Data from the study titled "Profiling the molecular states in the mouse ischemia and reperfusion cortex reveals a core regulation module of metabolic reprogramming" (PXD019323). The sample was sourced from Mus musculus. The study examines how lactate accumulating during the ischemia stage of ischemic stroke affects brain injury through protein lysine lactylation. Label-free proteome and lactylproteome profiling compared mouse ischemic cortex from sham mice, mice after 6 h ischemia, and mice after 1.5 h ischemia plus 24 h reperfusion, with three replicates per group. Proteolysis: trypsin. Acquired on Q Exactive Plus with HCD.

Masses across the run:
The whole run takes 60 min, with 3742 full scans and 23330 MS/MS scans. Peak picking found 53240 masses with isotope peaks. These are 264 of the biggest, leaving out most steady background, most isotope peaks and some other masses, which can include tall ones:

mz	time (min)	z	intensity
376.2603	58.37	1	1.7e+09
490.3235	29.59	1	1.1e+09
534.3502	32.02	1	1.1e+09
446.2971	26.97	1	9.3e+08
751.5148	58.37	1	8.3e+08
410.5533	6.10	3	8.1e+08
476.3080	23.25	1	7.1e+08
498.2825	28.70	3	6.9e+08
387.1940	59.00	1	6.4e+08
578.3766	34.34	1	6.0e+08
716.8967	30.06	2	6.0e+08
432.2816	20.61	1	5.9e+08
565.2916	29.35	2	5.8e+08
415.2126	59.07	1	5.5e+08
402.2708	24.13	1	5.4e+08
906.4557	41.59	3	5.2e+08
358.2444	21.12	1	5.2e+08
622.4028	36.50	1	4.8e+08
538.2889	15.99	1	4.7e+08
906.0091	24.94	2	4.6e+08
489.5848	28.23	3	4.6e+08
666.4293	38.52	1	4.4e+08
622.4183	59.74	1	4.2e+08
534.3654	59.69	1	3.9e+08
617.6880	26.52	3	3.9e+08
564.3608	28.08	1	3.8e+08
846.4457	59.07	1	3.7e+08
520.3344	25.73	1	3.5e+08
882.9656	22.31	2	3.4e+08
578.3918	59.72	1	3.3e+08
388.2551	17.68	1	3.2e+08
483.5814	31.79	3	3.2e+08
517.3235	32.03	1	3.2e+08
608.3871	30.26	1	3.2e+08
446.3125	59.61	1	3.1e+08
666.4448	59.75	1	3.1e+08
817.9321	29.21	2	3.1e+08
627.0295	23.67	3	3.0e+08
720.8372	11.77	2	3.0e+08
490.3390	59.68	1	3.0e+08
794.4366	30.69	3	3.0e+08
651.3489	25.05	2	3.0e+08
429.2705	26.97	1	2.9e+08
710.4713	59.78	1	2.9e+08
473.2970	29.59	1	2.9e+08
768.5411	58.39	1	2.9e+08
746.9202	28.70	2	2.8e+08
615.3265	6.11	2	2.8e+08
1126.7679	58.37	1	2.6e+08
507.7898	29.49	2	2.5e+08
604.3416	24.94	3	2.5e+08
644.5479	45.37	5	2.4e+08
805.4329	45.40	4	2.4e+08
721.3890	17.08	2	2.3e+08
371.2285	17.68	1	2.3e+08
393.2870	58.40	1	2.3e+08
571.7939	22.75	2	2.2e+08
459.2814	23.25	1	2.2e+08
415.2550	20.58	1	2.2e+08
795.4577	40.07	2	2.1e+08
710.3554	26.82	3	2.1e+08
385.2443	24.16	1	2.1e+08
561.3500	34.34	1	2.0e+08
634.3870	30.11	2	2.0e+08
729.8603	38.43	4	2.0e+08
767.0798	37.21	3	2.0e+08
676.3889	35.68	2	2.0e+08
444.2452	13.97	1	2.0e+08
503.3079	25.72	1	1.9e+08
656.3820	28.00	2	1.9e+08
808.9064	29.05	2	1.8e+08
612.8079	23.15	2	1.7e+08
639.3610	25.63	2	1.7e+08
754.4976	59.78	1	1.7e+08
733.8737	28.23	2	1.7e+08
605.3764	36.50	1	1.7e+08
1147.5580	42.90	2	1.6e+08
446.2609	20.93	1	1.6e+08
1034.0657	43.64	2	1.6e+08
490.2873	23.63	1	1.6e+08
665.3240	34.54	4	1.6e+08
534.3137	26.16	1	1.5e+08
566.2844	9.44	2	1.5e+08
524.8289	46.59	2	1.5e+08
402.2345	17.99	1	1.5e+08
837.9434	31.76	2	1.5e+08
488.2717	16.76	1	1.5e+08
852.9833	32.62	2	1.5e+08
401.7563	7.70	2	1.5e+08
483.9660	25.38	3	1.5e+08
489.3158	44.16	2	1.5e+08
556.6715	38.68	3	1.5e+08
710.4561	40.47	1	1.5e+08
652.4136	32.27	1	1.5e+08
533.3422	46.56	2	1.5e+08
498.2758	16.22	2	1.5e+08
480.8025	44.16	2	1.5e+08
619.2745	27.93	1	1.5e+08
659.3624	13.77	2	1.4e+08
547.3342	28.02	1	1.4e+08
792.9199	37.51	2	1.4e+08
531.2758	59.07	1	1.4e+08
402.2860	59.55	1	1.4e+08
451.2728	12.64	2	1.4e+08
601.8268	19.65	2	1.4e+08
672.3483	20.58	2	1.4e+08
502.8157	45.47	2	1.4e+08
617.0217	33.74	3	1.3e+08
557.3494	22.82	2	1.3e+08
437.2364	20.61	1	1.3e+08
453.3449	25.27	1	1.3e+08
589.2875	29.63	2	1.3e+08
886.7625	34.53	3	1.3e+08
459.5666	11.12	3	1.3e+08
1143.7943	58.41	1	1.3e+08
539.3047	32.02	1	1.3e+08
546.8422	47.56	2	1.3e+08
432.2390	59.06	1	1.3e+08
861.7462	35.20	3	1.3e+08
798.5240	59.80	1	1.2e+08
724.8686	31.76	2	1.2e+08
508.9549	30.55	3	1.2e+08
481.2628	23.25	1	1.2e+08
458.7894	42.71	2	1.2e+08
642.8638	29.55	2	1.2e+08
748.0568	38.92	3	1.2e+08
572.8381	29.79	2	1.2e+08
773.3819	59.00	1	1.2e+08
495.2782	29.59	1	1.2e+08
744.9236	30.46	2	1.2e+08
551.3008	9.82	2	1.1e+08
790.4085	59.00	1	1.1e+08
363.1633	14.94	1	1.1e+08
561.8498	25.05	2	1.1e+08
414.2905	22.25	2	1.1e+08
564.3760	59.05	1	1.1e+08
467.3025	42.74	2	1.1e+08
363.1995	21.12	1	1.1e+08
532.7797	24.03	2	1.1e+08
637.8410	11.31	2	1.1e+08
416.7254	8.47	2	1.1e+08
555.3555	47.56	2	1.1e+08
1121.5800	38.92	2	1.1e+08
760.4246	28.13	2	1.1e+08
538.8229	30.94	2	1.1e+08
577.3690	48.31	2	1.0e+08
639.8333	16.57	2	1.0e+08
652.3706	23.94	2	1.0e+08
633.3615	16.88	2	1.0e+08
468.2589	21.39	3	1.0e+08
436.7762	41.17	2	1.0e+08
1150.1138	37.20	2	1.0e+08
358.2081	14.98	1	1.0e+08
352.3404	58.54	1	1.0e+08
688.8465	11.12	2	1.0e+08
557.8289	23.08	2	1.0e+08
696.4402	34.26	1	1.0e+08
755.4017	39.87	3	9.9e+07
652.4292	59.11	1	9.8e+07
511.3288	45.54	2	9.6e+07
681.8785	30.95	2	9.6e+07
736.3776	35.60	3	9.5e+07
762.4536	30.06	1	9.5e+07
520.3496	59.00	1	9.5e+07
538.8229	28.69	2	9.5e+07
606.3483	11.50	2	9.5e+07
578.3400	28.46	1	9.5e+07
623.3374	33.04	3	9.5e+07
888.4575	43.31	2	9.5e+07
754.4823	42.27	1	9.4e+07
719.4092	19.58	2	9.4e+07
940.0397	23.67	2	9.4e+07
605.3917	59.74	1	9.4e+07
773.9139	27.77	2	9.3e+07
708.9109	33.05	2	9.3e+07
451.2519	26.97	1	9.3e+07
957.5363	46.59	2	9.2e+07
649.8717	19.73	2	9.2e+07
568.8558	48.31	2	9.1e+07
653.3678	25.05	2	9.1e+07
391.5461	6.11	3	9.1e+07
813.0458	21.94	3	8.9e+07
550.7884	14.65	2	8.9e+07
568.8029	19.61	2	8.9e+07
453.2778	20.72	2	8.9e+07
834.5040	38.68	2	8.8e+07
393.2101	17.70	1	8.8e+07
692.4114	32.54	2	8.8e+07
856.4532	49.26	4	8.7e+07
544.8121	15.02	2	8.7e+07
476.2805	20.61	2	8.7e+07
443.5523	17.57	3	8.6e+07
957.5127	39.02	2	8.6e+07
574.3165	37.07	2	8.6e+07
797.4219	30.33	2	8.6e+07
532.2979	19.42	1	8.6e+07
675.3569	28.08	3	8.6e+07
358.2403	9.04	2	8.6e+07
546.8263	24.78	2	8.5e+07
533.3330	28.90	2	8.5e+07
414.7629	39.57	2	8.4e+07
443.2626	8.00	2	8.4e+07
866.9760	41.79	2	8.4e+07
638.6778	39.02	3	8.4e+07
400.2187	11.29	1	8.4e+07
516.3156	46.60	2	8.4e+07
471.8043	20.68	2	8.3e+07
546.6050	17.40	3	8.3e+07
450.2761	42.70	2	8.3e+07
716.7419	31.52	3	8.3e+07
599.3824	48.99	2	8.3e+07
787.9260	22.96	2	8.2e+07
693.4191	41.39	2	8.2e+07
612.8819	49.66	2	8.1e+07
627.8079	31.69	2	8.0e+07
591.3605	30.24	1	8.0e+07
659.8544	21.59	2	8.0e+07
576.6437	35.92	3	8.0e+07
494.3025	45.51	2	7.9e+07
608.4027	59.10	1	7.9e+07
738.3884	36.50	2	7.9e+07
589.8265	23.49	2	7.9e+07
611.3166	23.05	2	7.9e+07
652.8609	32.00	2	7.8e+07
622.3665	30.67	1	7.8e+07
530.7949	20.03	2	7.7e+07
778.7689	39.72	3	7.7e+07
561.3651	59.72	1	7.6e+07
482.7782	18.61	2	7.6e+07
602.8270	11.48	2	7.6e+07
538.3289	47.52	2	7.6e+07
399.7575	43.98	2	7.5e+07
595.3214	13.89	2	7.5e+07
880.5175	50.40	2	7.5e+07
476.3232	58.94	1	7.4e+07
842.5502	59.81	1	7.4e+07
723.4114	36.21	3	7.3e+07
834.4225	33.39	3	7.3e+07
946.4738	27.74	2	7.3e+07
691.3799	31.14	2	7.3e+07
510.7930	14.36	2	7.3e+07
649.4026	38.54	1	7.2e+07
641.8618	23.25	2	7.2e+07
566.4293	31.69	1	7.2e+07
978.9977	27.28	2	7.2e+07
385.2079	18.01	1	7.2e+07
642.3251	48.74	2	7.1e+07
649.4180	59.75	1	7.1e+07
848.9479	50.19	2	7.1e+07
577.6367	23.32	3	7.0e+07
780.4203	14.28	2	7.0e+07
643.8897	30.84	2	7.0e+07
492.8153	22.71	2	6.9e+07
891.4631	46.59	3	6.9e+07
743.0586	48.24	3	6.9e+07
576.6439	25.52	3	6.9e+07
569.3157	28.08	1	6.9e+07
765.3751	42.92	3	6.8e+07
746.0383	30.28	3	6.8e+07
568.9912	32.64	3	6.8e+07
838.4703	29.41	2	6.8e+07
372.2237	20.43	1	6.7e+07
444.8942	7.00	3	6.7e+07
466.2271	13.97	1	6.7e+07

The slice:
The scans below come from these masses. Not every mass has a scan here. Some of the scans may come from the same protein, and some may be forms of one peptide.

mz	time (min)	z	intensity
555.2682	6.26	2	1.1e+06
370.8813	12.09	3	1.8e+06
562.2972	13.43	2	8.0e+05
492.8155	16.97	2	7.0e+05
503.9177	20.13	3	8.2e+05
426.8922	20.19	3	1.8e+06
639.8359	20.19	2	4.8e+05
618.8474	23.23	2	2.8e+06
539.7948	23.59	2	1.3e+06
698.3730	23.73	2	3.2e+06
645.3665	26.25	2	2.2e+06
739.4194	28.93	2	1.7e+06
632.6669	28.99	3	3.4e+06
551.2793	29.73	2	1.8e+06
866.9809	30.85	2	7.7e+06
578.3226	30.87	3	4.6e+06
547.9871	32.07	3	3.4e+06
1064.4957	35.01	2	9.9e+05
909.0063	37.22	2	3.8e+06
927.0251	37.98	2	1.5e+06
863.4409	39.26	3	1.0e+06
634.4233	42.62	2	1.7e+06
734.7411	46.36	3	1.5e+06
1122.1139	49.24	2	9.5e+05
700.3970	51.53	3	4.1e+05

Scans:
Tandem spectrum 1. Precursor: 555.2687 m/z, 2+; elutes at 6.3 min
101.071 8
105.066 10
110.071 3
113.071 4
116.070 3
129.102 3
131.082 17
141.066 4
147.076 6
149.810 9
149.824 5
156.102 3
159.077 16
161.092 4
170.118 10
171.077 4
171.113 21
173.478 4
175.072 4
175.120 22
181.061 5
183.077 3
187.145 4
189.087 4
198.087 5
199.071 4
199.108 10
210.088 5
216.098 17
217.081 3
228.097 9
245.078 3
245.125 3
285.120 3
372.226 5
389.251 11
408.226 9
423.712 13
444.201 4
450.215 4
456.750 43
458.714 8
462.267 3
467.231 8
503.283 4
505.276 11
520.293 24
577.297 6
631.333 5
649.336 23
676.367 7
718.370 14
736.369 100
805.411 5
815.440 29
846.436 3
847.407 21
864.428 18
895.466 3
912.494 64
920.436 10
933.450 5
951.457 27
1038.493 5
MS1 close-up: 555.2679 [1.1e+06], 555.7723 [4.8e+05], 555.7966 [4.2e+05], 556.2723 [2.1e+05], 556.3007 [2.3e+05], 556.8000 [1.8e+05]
Interpreted peaks: 175.12 y1 +R, 389.25 y2 +K[hydroxyisobutyryl], 520.29 y3 +M, 649.34 y4 +E, 736.37 y5 +S, 864.43 y6 +Q, 951.46 y7 +S, 1038.49 y8 +S, 159.08 b2 +AS, 372.23 y2-NH3, 847.41 y6-NH3, 423.71 y6-H2O++, 933.45 y7-H2O, 467.23 y7-H2O++, 141.07 b2-H2O, 228.10 b3-H2O, 131.08 a2, 147.08 SS-CO internal, 175.07 SS internal, 189.09 SE-CO internal, 198.09 SQ-H2O internal, 199.07 SE-H2O internal, 216.10 SQ internal, 217.08 SE internal, 101.07 imm Q
Shortlist:
#1 ASSQSEMK[hydroxyisobutyryl]R [high]
From: Ephexin-1 (Ngef, Q8CHT1)

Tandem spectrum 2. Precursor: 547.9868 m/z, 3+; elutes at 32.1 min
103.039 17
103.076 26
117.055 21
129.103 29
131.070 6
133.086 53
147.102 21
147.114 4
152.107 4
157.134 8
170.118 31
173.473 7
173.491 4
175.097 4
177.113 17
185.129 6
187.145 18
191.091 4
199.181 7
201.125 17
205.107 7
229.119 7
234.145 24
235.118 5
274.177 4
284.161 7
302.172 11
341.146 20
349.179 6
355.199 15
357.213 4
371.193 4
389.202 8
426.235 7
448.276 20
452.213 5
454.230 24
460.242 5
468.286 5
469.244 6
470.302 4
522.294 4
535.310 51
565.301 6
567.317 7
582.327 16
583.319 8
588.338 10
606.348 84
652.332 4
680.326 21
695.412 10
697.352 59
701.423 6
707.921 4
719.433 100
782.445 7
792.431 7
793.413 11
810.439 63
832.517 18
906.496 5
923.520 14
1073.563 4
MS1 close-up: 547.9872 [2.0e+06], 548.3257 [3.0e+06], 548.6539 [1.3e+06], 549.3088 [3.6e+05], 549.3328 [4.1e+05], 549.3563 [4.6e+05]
Interpreted peaks: 147.11 y1 +K, 234.15 y2 +S, 448.28 y3 +K[hydroxyisobutyryl], 535.31 y4 +S, 606.35 y5 +A, 719.43 y6 +L, 832.52 y7 +L, 229.12 b2 +DL, 357.21 b3 +K, 697.35 b6 +PEN, 349.18 b6++, 810.44 b7 +L, 923.52 b8 +L, 129.10 y1-H2O, 588.34 y5-H2O, 701.42 y6-H2O, 565.30 b5-H2O, 680.33 b6-NH3, 792.43 b7-H2O, 793.41 b7-NH3, 906.50 b8-NH3, 201.13 a2, 782.45 a7, 157.13 LA-CO internal, 185.13 LA internal, 274.18 SK[hydroxyisobutyryl]-CO internal, 284.16 SK[hydroxyisobutyryl]-H2O internal, 302.17 SK[hydroxyisobutyryl] internal, 341.15 PEN internal, 355.20 KPE internal, 371.19 SK[hydroxyisobutyryl]S-H2O internal, 389.20 SK[hydroxyisobutyryl]S internal, 454.23 PENL internal, 460.24 ASK[hydroxyisobutyryl]S internal, 468.29 LKPE internal, 469.24 KPEN internal, 567.32 PENLL internal
Shortlist:
#1 DLKPENLLLASK[hydroxyisobutyryl]SK [high]
From: Calcium/calmodulin-dependent protein kinase type II subunit delta (Camk2d, Q6PHZ2)

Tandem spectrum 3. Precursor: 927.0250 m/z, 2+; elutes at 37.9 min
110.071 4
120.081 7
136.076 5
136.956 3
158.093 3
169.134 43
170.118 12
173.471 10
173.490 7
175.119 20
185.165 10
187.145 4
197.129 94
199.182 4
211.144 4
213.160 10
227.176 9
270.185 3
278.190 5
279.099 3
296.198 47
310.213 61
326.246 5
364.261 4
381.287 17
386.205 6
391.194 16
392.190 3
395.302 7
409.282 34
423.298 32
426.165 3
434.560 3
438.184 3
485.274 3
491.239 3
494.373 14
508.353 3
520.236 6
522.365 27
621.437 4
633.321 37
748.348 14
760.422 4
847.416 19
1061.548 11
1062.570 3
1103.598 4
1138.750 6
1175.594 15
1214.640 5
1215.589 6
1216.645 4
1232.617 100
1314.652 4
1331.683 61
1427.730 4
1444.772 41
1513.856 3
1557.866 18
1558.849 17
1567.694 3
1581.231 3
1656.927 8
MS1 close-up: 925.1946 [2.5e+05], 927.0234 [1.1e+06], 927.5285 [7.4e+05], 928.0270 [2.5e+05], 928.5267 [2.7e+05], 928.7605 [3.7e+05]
Interpreted peaks: 175.12 y1 +R, 391.19 y3 +SE, 520.24 y4 +E, 633.32 y5 +L, 748.35 y6 +D, 847.42 y7 +V, 1061.55 y8 +K[hydroxyisobutyryl], 1175.59 y9 +N, 1232.62 y10 +G, 1331.68 y11 +V, 1444.77 y12 +L, 1557.87 y13 +I, 1656.93 y14 +V, 197.13 b2 +VP, 296.20 b3 +V, 409.28 b4 +I, 522.37 b5 +L, 621.44 b6 +V, 158.09 y1-NH3, 1215.59 y10-NH3, 1314.65 y11-NH3, 1427.73 y12-NH3, 278.19 b3-H2O, 169.13 a2, 381.29 a4, 494.37 a5, 185.17 VI-CO internal, 199.18 IL-CO internal, 213.16 VI internal, 227.18 IL internal, 310.21 PVI internal, 326.25 VIL internal, 386.21 GNK[hydroxyisobutyryl] internal, 423.30 PVIL internal, 485.27 VGNK[hydroxyisobutyryl] internal
Shortlist:
#1 VPVILVGNK[hydroxyisobutyryl]VDLESER [high]
From: Ras-related protein Rap-2a (Rap2a, Q80ZJ1)

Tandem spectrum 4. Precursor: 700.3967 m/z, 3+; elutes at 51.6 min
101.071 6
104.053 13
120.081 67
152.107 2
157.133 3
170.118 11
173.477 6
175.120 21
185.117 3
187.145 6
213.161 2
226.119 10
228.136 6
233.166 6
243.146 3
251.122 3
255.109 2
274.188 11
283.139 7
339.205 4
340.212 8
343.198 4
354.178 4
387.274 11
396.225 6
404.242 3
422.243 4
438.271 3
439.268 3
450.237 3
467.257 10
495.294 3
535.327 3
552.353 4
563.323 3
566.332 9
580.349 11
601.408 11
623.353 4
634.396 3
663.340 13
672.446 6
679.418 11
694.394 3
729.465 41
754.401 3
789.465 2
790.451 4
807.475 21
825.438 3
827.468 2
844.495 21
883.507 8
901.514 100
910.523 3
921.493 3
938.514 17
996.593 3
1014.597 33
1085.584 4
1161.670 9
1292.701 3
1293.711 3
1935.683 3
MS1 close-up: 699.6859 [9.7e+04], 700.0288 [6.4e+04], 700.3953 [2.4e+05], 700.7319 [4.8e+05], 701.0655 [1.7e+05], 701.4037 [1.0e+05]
Interpreted peaks: 175.12 y1 +R, 274.19 y2 +V, 387.27 y3 +L, 601.41 y4 +K[hydroxyisobutyryl], 672.45 y5 +A, 729.47 y6 +G, 844.50 y7 +D, 901.51 y8 +G, 1014.60 y9 +I, 1161.67 y10 +F, 1292.70 y11 +M, 339.21 b4, 467.26 b5 +Q, 580.35 b6 +L, 679.42 b7 +V, 807.48 b8 +Q, 938.51 b9 +M, 1085.58 b10 +F, 827.47 y7-NH3, 883.51 y8-H2O, 996.59 y9-H2O, 450.24 b5-NH3, 563.32 b6-NH3, 789.47 b8-H2O, 790.45 b8-NH3, 921.49 b9-NH3, 157.13 a2, 439.27 a5, 552.35 a6, 910.52 a9, 694.39 prec-H2O+++, 213.16 LV internal, 226.12 PQ internal, 228.14 VQ internal, 283.14 GPQ internal, 343.20 GAK[hydroxyisobutyryl] internal, 354.18 AGPQ internal, 396.23 GPQL internal, 438.27 PQLV internal, 566.33 PQLVQ internal, 101.07 imm Q, 104.05 imm M, 120.08 imm F, 1293.71 y11 isotope
Shortlist:
#1 LAGPQLVQMFIGDGAK[hydroxyisobutyryl]LVR [high]
From: 26S proteasome regulatory subunit 6A (Psmc3, O88685)

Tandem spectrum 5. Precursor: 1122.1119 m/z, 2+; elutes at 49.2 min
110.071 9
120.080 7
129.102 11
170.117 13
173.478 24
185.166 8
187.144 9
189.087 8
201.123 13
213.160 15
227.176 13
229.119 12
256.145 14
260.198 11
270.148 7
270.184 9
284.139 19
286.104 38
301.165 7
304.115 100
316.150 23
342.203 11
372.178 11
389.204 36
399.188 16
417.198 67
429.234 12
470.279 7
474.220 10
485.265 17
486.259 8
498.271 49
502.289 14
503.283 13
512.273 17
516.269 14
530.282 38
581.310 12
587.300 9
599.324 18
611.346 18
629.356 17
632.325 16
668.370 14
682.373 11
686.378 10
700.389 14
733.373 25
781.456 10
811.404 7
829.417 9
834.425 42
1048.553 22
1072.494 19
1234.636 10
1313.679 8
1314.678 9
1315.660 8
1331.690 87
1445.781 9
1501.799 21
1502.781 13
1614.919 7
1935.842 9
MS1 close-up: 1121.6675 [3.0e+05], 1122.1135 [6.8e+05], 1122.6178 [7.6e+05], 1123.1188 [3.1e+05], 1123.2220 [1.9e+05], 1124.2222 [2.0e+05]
Interpreted peaks: 260.20 y2 +LK, 503.28 y4 +QD, 632.33 y5 +E, 733.37 y6 +T, 834.43 y7 +T, 1048.55 y8 +K[hydroxyisobutyryl], 1234.64 y9 +W, 1331.69 y10 +P, 1501.80 y12 +GL, 189.09 b2 +TS, 304.12 b3 +D, 417.20 b4 +L, 530.28 b5 +I, 629.36 b6 +V, 129.10 y1-H2O, 486.26 y4-NH3, 1313.68 y10-H2O, 1314.68 y10-NH3, 286.10 b3-H2O, 399.19 b4-H2O, 512.27 b5-H2O, 611.35 b6-H2O, 781.46 b8-H2O, 389.20 a4, 502.29 a5, 185.17 IV-CO internal, 201.12 DL-CO internal, 213.16 IV internal, 227.18 LI internal, 229.12 DL internal, 256.15 PW-CO internal, 270.18 VLG internal, 284.14 PW internal, 316.15 SDL internal, 342.20 DLI internal, 429.23 SDLI internal, 498.27 PWK[hydroxyisobutyryl] internal, 599.32 PWK[hydroxyisobutyryl]T internal
Shortlist:
#1 TSDLIVLGLPWK[hydroxyisobutyryl]TTEQDLK [high]
From: TAR DNA-binding protein 43 (Tardbp, Q921F2)

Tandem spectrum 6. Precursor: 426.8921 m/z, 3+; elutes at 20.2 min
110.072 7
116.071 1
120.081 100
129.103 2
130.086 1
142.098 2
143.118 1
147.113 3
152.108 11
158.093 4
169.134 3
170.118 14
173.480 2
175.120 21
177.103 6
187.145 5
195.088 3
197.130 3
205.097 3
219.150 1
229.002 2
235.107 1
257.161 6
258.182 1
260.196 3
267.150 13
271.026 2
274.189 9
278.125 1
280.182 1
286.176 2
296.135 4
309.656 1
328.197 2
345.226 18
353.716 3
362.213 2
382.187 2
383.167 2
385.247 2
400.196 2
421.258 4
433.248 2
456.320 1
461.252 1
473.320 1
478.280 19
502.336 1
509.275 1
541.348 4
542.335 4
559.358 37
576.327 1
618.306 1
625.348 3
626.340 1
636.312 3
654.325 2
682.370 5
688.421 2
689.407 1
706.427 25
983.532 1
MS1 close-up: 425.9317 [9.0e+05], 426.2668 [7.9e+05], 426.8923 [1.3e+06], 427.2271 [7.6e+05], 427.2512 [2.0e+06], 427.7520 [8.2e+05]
Interpreted peaks: 175.12 y1 +R, 274.19 y2 +V, 421.26 y3 +F, 478.28 y4 +G, 625.35 y5 +F, 682.37 y6 +G, 983.53 y8 +SK[hydroxyisobutyryl], 296.14 b3 +TGH, 383.17 b4 +S, 654.33 b6 +K[hydroxyisobutyryl]G, 158.09 y1-NH3, 257.16 y2-NH3, 461.25 y4-NH3, 278.13 b3-H2O, 636.31 b6-H2O, 177.10 GF-CO internal, 195.09 GH internal, 205.10 GF internal, 110.07 imm H, 120.08 imm F
Shortlist:
#1 TGHSK[hydroxyisobutyryl]GFGFVR [high]
From: TAR DNA-binding protein 43 (Tardbp, Q921F2)

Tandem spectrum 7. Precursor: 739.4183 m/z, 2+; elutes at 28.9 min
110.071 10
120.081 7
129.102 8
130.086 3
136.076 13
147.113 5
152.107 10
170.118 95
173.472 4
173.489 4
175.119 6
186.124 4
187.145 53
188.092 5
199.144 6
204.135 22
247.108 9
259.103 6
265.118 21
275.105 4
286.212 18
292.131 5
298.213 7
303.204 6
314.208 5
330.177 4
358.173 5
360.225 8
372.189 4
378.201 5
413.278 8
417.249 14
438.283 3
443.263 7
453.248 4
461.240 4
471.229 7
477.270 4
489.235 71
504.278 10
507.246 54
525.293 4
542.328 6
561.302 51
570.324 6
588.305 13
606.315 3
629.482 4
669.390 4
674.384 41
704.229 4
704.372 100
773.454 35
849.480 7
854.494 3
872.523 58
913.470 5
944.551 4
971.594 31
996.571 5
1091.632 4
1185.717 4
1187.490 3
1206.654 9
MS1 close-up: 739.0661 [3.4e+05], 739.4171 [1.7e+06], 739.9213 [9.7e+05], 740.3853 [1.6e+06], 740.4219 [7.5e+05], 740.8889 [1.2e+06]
Interpreted peaks: 147.11 y1 +K, 204.14 y2 +G, 303.20 y3 +V, 360.23 y4 +G, 417.25 y5 +G, 504.28 y6 +S, 561.30 y7 +G, 674.38 y8 +L, 773.45 y9 +V, 872.52 y10 +V, 971.59 y11 +V, 1185.72 y12 +K[hydroxyisobutyryl], 507.25 b3 +EYK[hydroxyisobutyryl], 606.32 b4 +V, 129.10 y1-H2O, 130.09 y1-NH3, 186.12 y2-H2O, 275.11 b2-H2O, 489.24 b3-H2O, 588.31 b4-H2O, 265.12 a2, 199.14 VV internal, 259.10 GSGG internal, 286.21 K[hydroxyisobutyryl]V-CO internal, 298.21 VVV internal, 314.21 K[hydroxyisobutyryl]V internal, 378.20 YK[hydroxyisobutyryl] internal, 413.28 K[hydroxyisobutyryl]VV internal, 477.27 YK[hydroxyisobutyryl]V internal, 136.08 imm Y
Shortlist:
#1 EYK[hydroxyisobutyryl]VVVLGSGGVGK [high]
From: Ras-related protein Rap-2a (Rap2a, Q80ZJ1) (or a close relative)

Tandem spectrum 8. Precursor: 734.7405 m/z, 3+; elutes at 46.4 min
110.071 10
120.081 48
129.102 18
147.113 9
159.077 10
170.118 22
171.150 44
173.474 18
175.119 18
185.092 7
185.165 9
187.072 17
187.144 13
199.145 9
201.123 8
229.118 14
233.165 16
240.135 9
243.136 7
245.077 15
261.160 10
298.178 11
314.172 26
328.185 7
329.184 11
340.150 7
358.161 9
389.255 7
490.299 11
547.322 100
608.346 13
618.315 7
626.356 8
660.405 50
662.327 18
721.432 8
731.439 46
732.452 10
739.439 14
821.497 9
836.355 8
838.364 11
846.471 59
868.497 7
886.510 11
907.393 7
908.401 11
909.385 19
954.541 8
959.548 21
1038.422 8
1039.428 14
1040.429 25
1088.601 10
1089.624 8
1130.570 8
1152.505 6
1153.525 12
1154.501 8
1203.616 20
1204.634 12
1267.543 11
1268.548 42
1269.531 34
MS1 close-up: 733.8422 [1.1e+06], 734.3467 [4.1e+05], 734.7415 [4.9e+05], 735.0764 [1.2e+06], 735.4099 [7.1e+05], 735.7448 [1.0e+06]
Interpreted peaks: 175.12 y1 +R, 389.26 y2 +K[hydroxyisobutyryl], 490.30 y3 +T, 547.32 y4 +G, 660.41 y5 +I, 731.44 y6 +A, 846.47 y7 +D, 959.55 y8 +L, 1088.60 y9 +E, 1203.62 y10 +D, 329.18 b3 +EKA, 626.36 b6 +PSI, 739.44 b7 +I, 886.51 b8 +F, 240.14 b2-H2O, 608.35 b6-H2O, 721.43 b7-H2O, 868.50 b8-H2O, 159.08 GT internal, 185.09 PS internal, 187.07 DA internal, 201.12 SI internal, 229.12 ID internal, 233.17 IF-CO internal, 243.14 EL internal, 245.08 DE internal, 261.16 IF internal, 298.18 PSI internal, 340.15 IDE-H2O internal, 358.16 IDE internal, 120.08 imm F
Shortlist:
#1 EKAPSIIFIDELDAIGTK[hydroxyisobutyryl]R [high]
From: 26S proteasome regulatory subunit 6A (Psmc3, O88685)

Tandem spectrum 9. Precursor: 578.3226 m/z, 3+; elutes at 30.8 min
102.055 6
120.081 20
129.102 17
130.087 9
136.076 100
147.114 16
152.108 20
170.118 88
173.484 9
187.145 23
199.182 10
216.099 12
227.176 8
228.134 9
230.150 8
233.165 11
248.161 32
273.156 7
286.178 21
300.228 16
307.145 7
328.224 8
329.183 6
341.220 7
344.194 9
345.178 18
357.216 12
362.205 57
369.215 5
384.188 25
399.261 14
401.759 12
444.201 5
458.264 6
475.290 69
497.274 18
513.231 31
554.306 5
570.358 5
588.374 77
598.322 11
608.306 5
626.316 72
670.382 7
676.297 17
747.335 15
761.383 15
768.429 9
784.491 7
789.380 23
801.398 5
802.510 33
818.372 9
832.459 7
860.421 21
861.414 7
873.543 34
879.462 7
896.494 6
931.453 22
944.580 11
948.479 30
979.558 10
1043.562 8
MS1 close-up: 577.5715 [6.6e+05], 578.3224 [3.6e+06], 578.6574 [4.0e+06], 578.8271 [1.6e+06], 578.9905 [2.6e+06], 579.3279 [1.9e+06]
Interpreted peaks: 147.11 y1 +K, 248.16 y2 +T, 362.21 y3 +N, 475.29 y4 +I, 588.37 y5 +I, 802.51 y6 +K[hydroxyisobutyryl], 401.76 y6++, 873.54 y7 +A, 944.58 y8 +A, 369.22 b4, 497.27 b5 +Q, 626.32 b6 +E, 789.38 b7 +Y, 860.42 b8 +A, 931.45 b9 +A, 129.10 y1-H2O, 130.09 y1-NH3, 230.15 y2-H2O, 344.19 y3-H2O, 345.18 y3-NH3, 458.26 y4-NH3, 570.36 y5-H2O, 286.18 y5-NH3++, 784.49 y6-H2O, 608.31 b6-H2O, 341.22 a4, 598.32 a6, 761.38 a7, 199.18 II-CO internal, 216.10 NT internal, 227.18 II internal, 228.13 IN internal, 300.23 K[hydroxyisobutyryl]I-CO internal, 328.22 K[hydroxyisobutyryl]I internal, 329.18 INT internal, 357.22 AAK[hydroxyisobutyryl] internal, 384.19 PTGQ internal, 399.26 AK[hydroxyisobutyryl]I internal, 513.23 PTGQE internal, 676.30 PTGQEY internal, 102.06 imm E, 136.08 imm Y
Shortlist:
#1 IPTGQEYAAK[hydroxyisobutyryl]IINTK [high]
From: Calcium/calmodulin-dependent protein kinase type II subunit delta (Camk2d, Q6PHZ2)

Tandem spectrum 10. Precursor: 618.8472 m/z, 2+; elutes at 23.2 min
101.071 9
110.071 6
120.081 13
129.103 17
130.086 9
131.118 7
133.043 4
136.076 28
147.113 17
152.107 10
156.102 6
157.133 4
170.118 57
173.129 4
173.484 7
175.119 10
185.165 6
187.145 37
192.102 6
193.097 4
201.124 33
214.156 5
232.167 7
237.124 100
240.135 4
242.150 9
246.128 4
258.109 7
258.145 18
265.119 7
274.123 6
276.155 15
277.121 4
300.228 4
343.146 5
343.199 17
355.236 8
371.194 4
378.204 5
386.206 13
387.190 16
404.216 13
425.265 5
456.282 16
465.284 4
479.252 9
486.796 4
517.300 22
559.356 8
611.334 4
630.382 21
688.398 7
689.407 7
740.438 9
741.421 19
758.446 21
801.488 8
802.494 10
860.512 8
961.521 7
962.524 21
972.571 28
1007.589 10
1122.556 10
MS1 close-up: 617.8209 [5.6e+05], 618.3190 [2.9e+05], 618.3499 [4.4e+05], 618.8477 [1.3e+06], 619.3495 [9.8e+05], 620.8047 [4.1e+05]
Interpreted peaks: 147.11 y1 +K, 276.16 y2 +E, 404.22 y3 +Q, 517.30 y4 +L, 630.38 y5 +L, 758.45 y6 +Q, 972.57 y7 +K[hydroxyisobutyryl], 486.80 y7++, 265.12 b2 +TY, 479.25 b3 +K[hydroxyisobutyryl], 961.52 b7, 129.10 y1-H2O, 130.09 y1-NH3, 258.15 y2-H2O, 386.21 y3-H2O, 387.19 y3-NH3, 740.44 y6-H2O, 741.42 y6-NH3, 237.12 a2, 214.16 QL-CO internal, 242.15 QL internal, 258.11 QE internal, 343.20 K[hydroxyisobutyryl]Q internal, 355.24 QLL internal, 371.19 LQE internal, 378.20 YK[hydroxyisobutyryl] internal, 456.28 K[hydroxyisobutyryl]QL internal, 101.07 imm Q, 136.08 imm Y
Shortlist:
#1 TYK[hydroxyisobutyryl]QLLQEK [high]
From: Ephexin-1 (Ngef, Q8CHT1)

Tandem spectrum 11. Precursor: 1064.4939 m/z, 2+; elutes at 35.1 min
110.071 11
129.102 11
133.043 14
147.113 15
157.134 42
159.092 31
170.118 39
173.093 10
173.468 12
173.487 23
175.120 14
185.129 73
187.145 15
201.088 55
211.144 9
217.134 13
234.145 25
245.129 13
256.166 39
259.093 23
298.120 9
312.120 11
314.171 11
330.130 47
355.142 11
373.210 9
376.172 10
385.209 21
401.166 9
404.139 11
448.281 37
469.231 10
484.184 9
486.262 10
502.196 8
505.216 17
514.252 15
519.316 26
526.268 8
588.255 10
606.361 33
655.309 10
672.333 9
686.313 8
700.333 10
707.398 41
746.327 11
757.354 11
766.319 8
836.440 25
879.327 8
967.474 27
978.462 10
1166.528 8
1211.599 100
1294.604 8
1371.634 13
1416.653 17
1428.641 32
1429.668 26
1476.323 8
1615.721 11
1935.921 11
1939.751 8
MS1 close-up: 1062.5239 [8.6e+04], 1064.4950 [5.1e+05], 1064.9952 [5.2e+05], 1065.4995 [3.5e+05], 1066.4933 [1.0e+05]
Interpreted peaks: 147.11 y1 +K, 234.15 y2 +S, 448.28 y3 +K[hydroxyisobutyryl], 519.32 y4 +A, 707.40 y6 +TS, 836.44 y7 +E, 967.47 y8 +M, 1211.60 y10 +PF, 1371.63 y11 +C[Carbamidomethyl], 686.31 y11++, 1428.64 y12 +G, 185.13 b2 +AL, 256.17 b3 +A, 385.21 b4 +E, 514.25 b5 +E, 700.33 b6 +W, 757.35 b7 +G, 129.10 y1-H2O, 157.13 a2, 672.33 a6, 173.09 AE-CO internal, 201.09 AE internal, 217.13 PF-CO internal, 245.13 PF internal, 259.09 EE internal, 312.12 AEE-H2O internal, 314.17 LAE internal, 330.13 AEE internal, 373.21 SAK[hydroxyisobutyryl] internal, 376.17 PFM internal, 404.14 WGC[Carbamidomethyl] internal, 502.20 EEWG internal, 505.22 PFME internal, 133.04 imm C(cam), 159.09 imm W
Shortlist:
#1 ALAEEWGC[Carbamidomethyl]PFMETSAK[hydroxyisobutyryl]SK [high]
From: Ras-related protein Rap-2a (Rap2a, Q80ZJ1)

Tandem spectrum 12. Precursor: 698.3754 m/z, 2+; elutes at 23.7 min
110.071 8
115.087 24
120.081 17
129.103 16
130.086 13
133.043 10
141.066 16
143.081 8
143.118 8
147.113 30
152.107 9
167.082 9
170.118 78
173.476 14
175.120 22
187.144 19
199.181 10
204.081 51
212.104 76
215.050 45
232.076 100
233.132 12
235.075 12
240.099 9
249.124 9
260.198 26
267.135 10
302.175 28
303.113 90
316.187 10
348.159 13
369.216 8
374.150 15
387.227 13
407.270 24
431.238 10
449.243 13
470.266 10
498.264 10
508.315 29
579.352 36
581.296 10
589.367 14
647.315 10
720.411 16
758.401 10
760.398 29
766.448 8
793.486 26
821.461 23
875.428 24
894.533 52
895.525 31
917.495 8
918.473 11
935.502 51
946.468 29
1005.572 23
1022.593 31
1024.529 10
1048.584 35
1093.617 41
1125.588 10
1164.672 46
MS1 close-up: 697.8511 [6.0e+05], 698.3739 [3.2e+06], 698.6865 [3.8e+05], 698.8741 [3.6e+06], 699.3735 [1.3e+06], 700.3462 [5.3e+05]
Interpreted peaks: 147.11 y1 +K, 260.20 y2 +L, 407.27 y3 +F, 508.32 y4 +T, 579.35 y5 +A, 793.49 y6 +K[hydroxyisobutyryl], 894.53 y7 +T, 1022.59 y8 +Q, 1164.67 y10 +AA, 232.08 b2 +AC[Carbamidomethyl], 303.11 b3 +A, 374.15 b4 +A, 129.10 y1-H2O, 130.09 y1-NH3, 1005.57 y8-NH3, 204.08 a2, 115.09 AA-CO internal, 143.08 AA internal, 249.12 TF internal, 316.19 TK[hydroxyisobutyryl] internal, 369.22 TK[hydroxyisobutyryl]A-H2O internal, 387.23 TK[hydroxyisobutyryl]A internal, 120.08 imm F, 133.04 imm C(cam)
Shortlist:
#1 AC[Carbamidomethyl]AAQTK[hydroxyisobutyryl]ATFLK [high]
From: 26S proteasome regulatory subunit 6A (Psmc3, O88685)

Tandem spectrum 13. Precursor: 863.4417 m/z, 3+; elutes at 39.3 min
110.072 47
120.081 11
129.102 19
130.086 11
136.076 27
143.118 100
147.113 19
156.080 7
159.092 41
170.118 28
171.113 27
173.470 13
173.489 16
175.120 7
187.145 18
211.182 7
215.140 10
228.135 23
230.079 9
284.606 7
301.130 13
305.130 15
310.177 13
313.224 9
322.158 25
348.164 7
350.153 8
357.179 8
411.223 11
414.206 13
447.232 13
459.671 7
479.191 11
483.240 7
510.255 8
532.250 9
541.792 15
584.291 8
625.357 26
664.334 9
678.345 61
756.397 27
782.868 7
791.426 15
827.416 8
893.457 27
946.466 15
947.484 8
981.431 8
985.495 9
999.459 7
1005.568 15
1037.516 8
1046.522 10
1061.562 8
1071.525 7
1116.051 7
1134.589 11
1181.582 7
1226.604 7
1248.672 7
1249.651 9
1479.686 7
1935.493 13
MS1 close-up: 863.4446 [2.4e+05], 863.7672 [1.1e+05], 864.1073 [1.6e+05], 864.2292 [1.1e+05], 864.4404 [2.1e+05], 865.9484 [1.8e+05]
Interpreted peaks: 147.11 y1 +K, 310.18 y2 +Y, 411.22 y3 +T, 625.36 y4 +K[hydroxyisobutyryl], 756.40 y5 +M, 893.46 y6 +H, 447.23 y6++, 1249.65 y9 +GLW, 946.47 y14++, 171.11 b2 +GI, 228.14 b3 +G, 129.10 y1-H2O, 130.09 y1-NH3, 143.12 a2, 230.08 ND internal, 301.13 HY internal, 357.18 IEN internal, 483.24 HMK[hydroxyisobutyryl] internal, 584.29 HMK[hydroxyisobutyryl]T internal, 110.07 imm H, 136.08 imm Y, 159.09 imm W
Shortlist:
#1 GIGIENIHYLNDGLWHMK[hydroxyisobutyryl]TYK [high]
From: Malignant T-cell-amplified sequence 1 (Mcts1, Q9DB27) (or a close relative)

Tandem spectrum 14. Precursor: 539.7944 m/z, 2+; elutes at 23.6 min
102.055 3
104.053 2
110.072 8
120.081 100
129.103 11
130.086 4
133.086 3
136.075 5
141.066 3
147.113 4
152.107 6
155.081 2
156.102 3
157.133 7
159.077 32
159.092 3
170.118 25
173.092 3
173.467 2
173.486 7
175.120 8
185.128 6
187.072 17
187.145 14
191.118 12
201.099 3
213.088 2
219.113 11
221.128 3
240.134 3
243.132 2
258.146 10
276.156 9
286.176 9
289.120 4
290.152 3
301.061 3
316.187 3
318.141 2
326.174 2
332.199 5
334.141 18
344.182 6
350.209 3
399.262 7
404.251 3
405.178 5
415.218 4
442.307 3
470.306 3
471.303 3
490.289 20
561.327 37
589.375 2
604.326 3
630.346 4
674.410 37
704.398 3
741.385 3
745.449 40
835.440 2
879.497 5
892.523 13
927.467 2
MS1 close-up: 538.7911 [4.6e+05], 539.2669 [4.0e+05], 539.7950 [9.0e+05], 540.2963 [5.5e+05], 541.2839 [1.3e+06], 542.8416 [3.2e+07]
Interpreted peaks: 147.11 y1 +K, 276.16 y2 +E, 490.29 y3 +K[hydroxyisobutyryl], 561.33 y4 +A, 674.41 y5 +L, 745.45 y6 +A, 892.52 y7 +F, 187.07 b2 +DA, 334.14 b3 +F, 405.18 b4 +A, 129.10 y1-H2O, 130.09 y1-NH3, 258.15 y2-H2O, 159.08 a2, 157.13 AL-CO internal, 185.13 AL internal, 191.12 AF-CO internal, 219.11 AF internal, 286.18 AK[hydroxyisobutyryl] internal, 290.15 AFA internal, 316.19 K[hydroxyisobutyryl]E-CO internal, 326.17 K[hydroxyisobutyryl]E-H2O internal, 332.20 FAL internal, 344.18 K[hydroxyisobutyryl]E internal, 399.26 LAK[hydroxyisobutyryl] internal, 415.22 AK[hydroxyisobutyryl]E internal, 102.06 imm E, 120.08 imm F
Shortlist:
#1 DAFALAK[hydroxyisobutyryl]EK [high]
From: 26S proteasome regulatory subunit 6A (Psmc3, O88685)

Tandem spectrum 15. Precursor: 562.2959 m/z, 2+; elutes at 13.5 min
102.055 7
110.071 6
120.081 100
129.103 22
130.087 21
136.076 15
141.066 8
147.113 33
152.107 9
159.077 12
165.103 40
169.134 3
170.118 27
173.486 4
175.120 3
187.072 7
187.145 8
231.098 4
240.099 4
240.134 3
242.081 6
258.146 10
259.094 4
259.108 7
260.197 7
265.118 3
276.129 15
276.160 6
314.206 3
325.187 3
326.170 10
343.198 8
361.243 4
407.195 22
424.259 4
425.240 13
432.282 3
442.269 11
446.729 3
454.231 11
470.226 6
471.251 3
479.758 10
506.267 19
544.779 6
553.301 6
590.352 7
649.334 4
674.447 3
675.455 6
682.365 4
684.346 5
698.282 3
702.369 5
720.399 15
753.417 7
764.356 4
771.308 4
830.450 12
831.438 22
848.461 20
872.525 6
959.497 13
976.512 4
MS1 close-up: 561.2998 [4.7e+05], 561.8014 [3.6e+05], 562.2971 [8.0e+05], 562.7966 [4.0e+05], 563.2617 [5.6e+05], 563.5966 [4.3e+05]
Interpreted peaks: 147.11 y1 +K, 276.16 y2 +E, 407.20 y3 +M, 506.27 y4 +V, 720.40 y5 +K[hydroxyisobutyryl], 848.46 y6 +Q, 976.51 y7 +Q, 276.13 b2 +FQ, 129.10 y1-H2O, 130.09 y1-NH3, 258.15 y2-H2O, 830.45 y6-H2O, 831.44 y6-NH3, 959.50 y7-NH3, 479.76 y7-H2O++, 259.11 b2-NH3, 314.21 K[hydroxyisobutyryl]V internal, 343.20 QK[hydroxyisobutyryl] internal, 442.27 QK[hydroxyisobutyryl]V internal, 102.06 imm E, 120.08 imm F
Shortlist:
#1 FQQK[hydroxyisobutyryl]VMEK [high]
From: Erlin-1 (Erlin1, Q91X78)

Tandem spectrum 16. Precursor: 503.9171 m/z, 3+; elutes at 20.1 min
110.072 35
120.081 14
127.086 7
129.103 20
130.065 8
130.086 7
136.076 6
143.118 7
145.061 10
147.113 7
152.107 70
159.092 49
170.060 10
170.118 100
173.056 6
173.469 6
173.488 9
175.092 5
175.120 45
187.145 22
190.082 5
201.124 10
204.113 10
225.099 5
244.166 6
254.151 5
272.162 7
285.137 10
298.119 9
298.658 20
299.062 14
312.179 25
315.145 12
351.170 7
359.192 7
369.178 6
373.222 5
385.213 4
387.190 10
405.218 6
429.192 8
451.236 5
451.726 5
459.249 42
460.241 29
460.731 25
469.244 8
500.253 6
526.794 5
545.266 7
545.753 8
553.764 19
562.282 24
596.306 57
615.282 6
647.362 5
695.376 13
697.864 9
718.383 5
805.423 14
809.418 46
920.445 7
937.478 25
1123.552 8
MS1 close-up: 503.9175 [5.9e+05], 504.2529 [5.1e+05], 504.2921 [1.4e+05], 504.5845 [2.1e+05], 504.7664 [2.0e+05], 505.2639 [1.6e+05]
Interpreted peaks: 175.12 y1 +R, 312.18 y2 +H, 459.25 y3 +F, 596.31 y4 +H, 298.66 y4++, 695.38 y5 +V, 809.42 y6 +N, 405.22 y6++, 937.48 y7 +Q, 469.24 y7++, 1123.55 y8 +W, 562.28 y8++, 697.86 y10++ +GK[hydroxyisobutyryl], 173.06 b2 +DG, 387.19 b3 +K[hydroxyisobutyryl], 351.17 b5++ +WQ, 920.45 y7-NH3, 460.73 y7-NH3++, 553.76 y8-NH3++, 369.18 b3-H2O, 145.06 a2, 359.19 a3, 244.17 GK[hydroxyisobutyryl]-CO internal, 272.16 GK[hydroxyisobutyryl] internal, 285.14 HF internal, 315.15 WQ internal, 429.19 WQN internal, 110.07 imm H, 120.08 imm F, 159.09 imm W
Shortlist:
#1 DGK[hydroxyisobutyryl]WQNVHFHR [high]
From: Calcium/calmodulin-dependent protein kinase type II subunit delta (Camk2d, Q6PHZ2)

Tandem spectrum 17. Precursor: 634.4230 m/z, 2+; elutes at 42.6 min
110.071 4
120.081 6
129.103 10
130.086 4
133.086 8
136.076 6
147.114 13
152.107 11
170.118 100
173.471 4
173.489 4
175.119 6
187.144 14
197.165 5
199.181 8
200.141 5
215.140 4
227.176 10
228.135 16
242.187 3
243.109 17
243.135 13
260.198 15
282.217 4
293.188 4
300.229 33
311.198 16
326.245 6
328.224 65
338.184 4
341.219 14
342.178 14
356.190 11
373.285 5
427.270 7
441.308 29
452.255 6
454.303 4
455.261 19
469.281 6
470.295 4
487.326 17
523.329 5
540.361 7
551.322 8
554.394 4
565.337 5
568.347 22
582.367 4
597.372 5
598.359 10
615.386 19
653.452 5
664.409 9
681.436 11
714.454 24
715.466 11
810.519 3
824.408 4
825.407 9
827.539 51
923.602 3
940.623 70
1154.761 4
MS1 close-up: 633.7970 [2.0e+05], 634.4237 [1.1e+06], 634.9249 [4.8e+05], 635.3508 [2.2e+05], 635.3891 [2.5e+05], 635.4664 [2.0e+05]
Interpreted peaks: 147.11 y1 +K, 260.20 y2 +L, 373.29 y3 +I, 487.33 y4 +N, 615.39 y5 +Q, 714.45 y6 +V, 827.54 y7 +L, 940.62 y8 +L, 1154.76 y9 +K[hydroxyisobutyryl], 328.22 b2 +LK[hydroxyisobutyryl], 441.31 b3 +L, 554.39 b4 +L, 129.10 y1-H2O, 130.09 y1-NH3, 242.19 y2-H2O, 470.30 y4-NH3, 598.36 y5-NH3, 810.52 y7-NH3, 923.60 y8-NH3, 311.20 b2-NH3, 300.23 a2, 199.18 LL-CO internal, 200.14 VQ-CO internal, 227.18 LL internal, 228.14 VQ internal, 243.11 QN internal, 326.25 LLV internal, 341.22 LVQ internal, 342.18 VQN internal, 454.30 LLVQ internal, 455.26 LVQN internal, 469.28 QNIL internal
Shortlist:
#1 LK[hydroxyisobutyryl]LLVQNILK [high]
From: Ephexin-1 (Ngef, Q8CHT1)

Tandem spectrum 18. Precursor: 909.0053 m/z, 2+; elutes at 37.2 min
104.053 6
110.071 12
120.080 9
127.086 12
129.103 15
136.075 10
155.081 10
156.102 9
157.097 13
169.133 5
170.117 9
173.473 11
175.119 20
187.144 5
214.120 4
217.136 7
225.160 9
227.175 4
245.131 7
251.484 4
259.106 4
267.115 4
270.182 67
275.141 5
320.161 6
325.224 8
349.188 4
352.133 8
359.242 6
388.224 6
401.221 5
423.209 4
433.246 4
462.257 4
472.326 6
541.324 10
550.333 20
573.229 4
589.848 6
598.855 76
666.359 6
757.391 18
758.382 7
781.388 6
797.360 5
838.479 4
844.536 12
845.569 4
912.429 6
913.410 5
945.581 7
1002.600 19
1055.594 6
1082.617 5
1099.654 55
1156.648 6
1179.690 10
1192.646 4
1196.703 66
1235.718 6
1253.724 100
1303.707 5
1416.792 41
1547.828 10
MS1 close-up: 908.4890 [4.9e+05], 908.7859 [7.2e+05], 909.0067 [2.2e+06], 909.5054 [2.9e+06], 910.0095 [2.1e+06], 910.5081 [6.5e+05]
Interpreted peaks: 175.12 y1 +R, 359.24 y3 +LA, 472.33 y4 +L, 844.54 y7 +GK[hydroxyisobutyryl]T, 945.58 y8 +T, 1002.60 y9 +G, 1099.65 y10 +P, 550.33 y10++, 1196.70 y11 +P, 598.86 y11++, 1253.72 y12 +G, 1416.79 y13 +Y, 1547.83 y14 +M, 157.10 b2 +GV, 270.18 b3 +L, 401.22 b4 +M, 1082.62 y10-NH3, 541.32 y10-H2O++, 1179.69 y11-NH3, 589.85 y11-H2O++, 1235.72 y12-H2O, 129.10 a2, 127.09 GP-CO internal, 155.08 GP internal, 217.14 LM-CO internal, 227.18 LL internal, 245.13 LM internal, 352.13 MYG internal, 104.05 imm M, 136.08 imm Y
Shortlist:
#1 GVLMYGPPGTGK[hydroxyisobutyryl]TLLAR [high]
From: 26S proteasome regulatory subunit 6A (Psmc3, O88685)

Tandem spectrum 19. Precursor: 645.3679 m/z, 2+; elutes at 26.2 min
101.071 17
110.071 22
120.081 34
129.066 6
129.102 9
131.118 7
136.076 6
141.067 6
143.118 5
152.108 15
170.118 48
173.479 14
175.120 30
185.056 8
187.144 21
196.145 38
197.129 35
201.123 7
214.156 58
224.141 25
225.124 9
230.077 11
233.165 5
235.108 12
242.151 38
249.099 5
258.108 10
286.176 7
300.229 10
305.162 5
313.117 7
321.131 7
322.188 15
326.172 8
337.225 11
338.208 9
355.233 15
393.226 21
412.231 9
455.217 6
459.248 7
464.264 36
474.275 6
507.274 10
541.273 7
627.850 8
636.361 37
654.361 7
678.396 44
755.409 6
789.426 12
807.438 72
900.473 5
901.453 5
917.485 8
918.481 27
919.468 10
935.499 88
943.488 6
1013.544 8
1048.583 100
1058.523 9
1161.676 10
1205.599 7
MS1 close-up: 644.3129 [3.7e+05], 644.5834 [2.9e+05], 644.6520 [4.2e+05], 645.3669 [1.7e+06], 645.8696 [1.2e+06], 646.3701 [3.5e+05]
Interpreted peaks: 175.12 y1 +R, 322.19 y2 +F, 393.23 y3 +A, 464.26 y4 +A, 678.40 y5 +K[hydroxyisobutyryl], 807.44 y6 +E, 935.50 y7 +Q, 1048.58 y8 +L, 1161.68 y9 +L, 242.15 b2 +QL, 355.23 b3 +L, 305.16 y2-NH3, 789.43 y6-H2O, 917.49 y7-H2O, 459.25 y7-H2O++, 224.14 b2-H2O, 225.12 b2-NH3, 337.23 b3-H2O, 338.21 b3-NH3, 101.07 a1, 214.16 a2, 636.36 prec-H2O++, 258.11 QE internal, 286.18 K[hydroxyisobutyryl]A internal, 120.08 imm F
Shortlist:
#1 QLLQEK[hydroxyisobutyryl]AAFR [high]
From: Ephexin-1 (Ngef, Q8CHT1)

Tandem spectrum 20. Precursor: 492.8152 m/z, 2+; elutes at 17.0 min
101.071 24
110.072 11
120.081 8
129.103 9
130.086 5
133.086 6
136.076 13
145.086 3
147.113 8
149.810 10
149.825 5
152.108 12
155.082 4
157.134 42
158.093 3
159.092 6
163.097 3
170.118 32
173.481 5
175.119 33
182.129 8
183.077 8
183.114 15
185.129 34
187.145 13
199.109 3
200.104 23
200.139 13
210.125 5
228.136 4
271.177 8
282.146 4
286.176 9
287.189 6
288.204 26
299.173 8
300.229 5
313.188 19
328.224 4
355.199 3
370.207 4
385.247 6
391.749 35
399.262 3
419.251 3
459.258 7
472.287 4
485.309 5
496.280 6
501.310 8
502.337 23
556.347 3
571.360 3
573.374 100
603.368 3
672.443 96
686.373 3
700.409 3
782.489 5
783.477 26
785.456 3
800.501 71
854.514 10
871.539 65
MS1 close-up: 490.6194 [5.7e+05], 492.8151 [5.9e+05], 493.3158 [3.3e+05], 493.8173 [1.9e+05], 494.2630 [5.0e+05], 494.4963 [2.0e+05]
Interpreted peaks: 175.12 y1 +R, 288.20 y2 +I, 502.34 y3 +K[hydroxyisobutyryl], 573.37 y4 +A, 287.19 y4++, 672.44 y5 +V, 800.50 y6 +Q, 871.54 y7 +A, 185.13 b2 +IA, 313.19 b3 +Q, 158.09 y1-NH3, 271.18 y2-NH3, 485.31 y3-NH3, 556.35 y4-NH3, 783.48 y6-NH3, 854.51 y7-NH3, 157.13 a2, 200.10 AQ internal, 200.14 QV-CO internal, 228.14 QV internal, 286.18 AK[hydroxyisobutyryl] internal, 299.17 AQV internal, 300.23 K[hydroxyisobutyryl]I-CO internal, 328.22 K[hydroxyisobutyryl]I internal, 370.21 AQVA internal, 385.25 VAK[hydroxyisobutyryl] internal, 399.26 AK[hydroxyisobutyryl]I internal, 101.07 imm Q
Shortlist:
#1 IAQVAK[hydroxyisobutyryl]IR [high]
From: Erlin-1 (Erlin1, Q91X78)

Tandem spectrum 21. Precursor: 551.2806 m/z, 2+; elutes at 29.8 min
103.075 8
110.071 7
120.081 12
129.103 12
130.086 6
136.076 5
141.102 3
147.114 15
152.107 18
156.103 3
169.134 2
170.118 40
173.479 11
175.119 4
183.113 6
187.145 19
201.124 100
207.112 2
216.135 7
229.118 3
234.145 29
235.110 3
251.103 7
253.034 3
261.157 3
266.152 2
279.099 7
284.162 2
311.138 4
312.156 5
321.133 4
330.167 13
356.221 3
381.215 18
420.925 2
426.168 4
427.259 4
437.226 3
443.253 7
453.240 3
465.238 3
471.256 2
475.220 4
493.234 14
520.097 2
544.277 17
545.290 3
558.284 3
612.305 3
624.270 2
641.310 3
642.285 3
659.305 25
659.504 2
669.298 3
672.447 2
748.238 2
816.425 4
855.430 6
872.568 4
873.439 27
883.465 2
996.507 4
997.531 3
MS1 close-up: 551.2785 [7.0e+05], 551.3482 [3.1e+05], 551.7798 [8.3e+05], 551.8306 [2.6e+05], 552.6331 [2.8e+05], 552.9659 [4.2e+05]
Interpreted peaks: 147.11 y1 +K, 234.15 y2 +S, 381.22 y3 +F, 544.28 y4 +Y, 659.31 y5 +D, 330.17 b2 +K[Lactyl]E, 443.25 b3 +L, 558.28 b4 +D, 129.10 y1-H2O, 130.09 y1-NH3, 216.14 y2-H2O, 642.29 y5-NH3, 312.16 b2-H2O, 426.17 DYF internal, 120.08 imm F, 136.08 imm Y
Shortlist:
#1 K[Lactyl]ELDYFSK [high]
From: Phosphoglycerate kinase 2 (Pgk2, P09041)

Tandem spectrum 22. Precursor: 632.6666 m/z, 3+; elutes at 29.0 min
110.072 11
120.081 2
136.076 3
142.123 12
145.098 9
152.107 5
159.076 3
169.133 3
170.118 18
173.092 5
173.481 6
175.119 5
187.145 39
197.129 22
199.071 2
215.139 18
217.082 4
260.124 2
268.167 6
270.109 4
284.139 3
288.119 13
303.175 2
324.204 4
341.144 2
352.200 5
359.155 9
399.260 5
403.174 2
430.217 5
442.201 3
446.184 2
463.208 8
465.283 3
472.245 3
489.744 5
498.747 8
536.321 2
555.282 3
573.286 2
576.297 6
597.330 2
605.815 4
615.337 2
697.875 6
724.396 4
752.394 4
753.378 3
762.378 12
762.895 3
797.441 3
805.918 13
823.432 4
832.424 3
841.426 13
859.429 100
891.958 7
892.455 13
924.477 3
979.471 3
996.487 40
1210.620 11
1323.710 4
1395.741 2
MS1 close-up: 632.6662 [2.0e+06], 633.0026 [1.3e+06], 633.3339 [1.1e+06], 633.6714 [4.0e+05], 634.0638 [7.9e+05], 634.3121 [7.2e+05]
Interpreted peaks: 175.12 y1 +R, 303.18 y2 +Q, 463.21 y3 +C[Carbamidomethyl], 576.30 y4 +I, 762.38 y5 +W, 859.43 y6 +P, 430.22 y6++, 996.49 y7 +H, 498.75 y7++, 1210.62 y8 +K[hydroxyisobutyryl], 605.82 y8++, 1323.71 y9 +L, 697.88 y10++ +A, 805.92 y12++ +SE, 841.43 y13++ +A, 891.96 y14++ +T, 215.14 b2 +IT, 573.29 b6, 446.18 y3-NH3, 979.47 y7-NH3, 753.38 y11-H2O++, 832.42 y13-H2O++, 197.13 b2-H2O, 268.17 b3-H2O, 555.28 b6-H2O, 187.15 a2, 145.10 TA-CO internal, 159.08 AS internal, 173.09 TA internal, 199.07 SE-H2O internal, 217.08 SE internal, 260.12 TAS internal, 270.11 ASE-H2O internal, 284.14 PW internal, 288.12 ASE internal, 324.20 K[hydroxyisobutyryl]H-CO internal, 352.20 K[hydroxyisobutyryl]H internal, 359.16 ASEA internal, 399.26 ALK[hydroxyisobutyryl] internal, 465.28 LK[hydroxyisobutyryl]H internal, 536.32 ALK[hydroxyisobutyryl]H internal, 110.07 imm H, 892.46 y14++ isotope
Shortlist:
#1 ITASEALK[hydroxyisobutyryl]HPWIC[Carbamidomethyl]QR [high]
From: Calcium/calmodulin-dependent protein kinase type II subunit delta (Camk2d, Q6PHZ2)

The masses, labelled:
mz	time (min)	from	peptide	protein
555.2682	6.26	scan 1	ASSQSEMK[hydroxyisobutyryl]R	Ngef
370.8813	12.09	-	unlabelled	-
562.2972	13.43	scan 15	FQQK[hydroxyisobutyryl]VMEK	Erlin1
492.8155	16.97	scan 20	IAQVAK[hydroxyisobutyryl]IR	Erlin1
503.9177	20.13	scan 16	DGK[hydroxyisobutyryl]WQNVHFHR	Camk2d
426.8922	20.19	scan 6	TGHSK[hydroxyisobutyryl]GFGFVR	Tardbp
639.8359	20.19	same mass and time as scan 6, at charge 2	TGHSK[hydroxyisobutyryl]GFGFVR	Tardbp
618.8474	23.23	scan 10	TYK[hydroxyisobutyryl]QLLQEK	Ngef
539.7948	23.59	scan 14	DAFALAK[hydroxyisobutyryl]EK	Psmc3
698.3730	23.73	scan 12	AC[Carbamidomethyl]AAQTK[hydroxyisobutyryl]ATFLK	Psmc3
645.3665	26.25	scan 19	QLLQEK[hydroxyisobutyryl]AAFR	Ngef
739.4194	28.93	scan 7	EYK[hydroxyisobutyryl]VVVLGSGGVGK	Rap2a (or a close relative)
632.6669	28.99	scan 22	ITASEALK[hydroxyisobutyryl]HPWIC[Carbamidomethyl]QR	Camk2d
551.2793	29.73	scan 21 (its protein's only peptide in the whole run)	K[Lactyl]ELDYFSK	Pgk2 (rests on one peptide)
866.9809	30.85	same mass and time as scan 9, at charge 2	IPTGQEYAAK[hydroxyisobutyryl]IINTK	Camk2d
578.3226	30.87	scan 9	IPTGQEYAAK[hydroxyisobutyryl]IINTK	Camk2d
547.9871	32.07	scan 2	DLKPENLLLASK[hydroxyisobutyryl]SK	Camk2d
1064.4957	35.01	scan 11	ALAEEWGC[Carbamidomethyl]PFMETSAK[hydroxyisobutyryl]SK	Rap2a
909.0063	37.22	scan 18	GVLMYGPPGTGK[hydroxyisobutyryl]TLLAR	Psmc3
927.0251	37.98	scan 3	VPVILVGNK[hydroxyisobutyryl]VDLESER	Rap2a
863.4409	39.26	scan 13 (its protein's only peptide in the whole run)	GIGIENIHYLNDGLWHMK[hydroxyisobutyryl]TYK	Mcts1 (or a close relative) (rests on one peptide)
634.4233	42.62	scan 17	LK[hydroxyisobutyryl]LLVQNILK	Ngef
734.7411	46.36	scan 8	EKAPSIIFIDELDAIGTK[hydroxyisobutyryl]R	Psmc3
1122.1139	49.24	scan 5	TSDLIVLGLPWK[hydroxyisobutyryl]TTEQDLK	Tardbp
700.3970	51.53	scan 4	LAGPQLVQMFIGDGAK[hydroxyisobutyryl]LVR	Psmc3

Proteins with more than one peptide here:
- Scans 1, 10, 17 and 19: 4 peptides of Ephexin-1 (Ngef, Q8CHT1). These scans cover residues 376-388, 419-428 and 583-591 of its 710 residues.
- Scans 2, 9, 16 and 22: 4 peptides of Calcium/calmodulin-dependent protein kinase type II subunit delta (Camk2d, Q6PHZ2). These scans cover residues 34-48, 136-149, 261-275 and 459-469 of its 499 residues.
- Scans 3, 7 and 11: 3 peptides of Ras-related protein Rap-2a (Rap2a, Q80ZJ1). These scans cover residues 3-16, 109-124 and 133-150 of its 183 residues. 1 of the peptides could also come from a close relative.
- Scans 4, 8, 12, 14 and 18: 5 peptides of 26S proteasome regulatory subunit 6A (Psmc3, O88685). These scans cover residues 225-298 of its 442 residues.
- Scans 5 and 6: 2 peptides of TAR DNA-binding protein 43 (Tardbp, Q921F2). These scans cover residues 103-121 and 141-151 of its 414 residues.
- Scans 15 and 20: 2 peptides of Erlin-1 (Erlin1, Q91X78). These scans cover residues 223-238 of its 348 residues.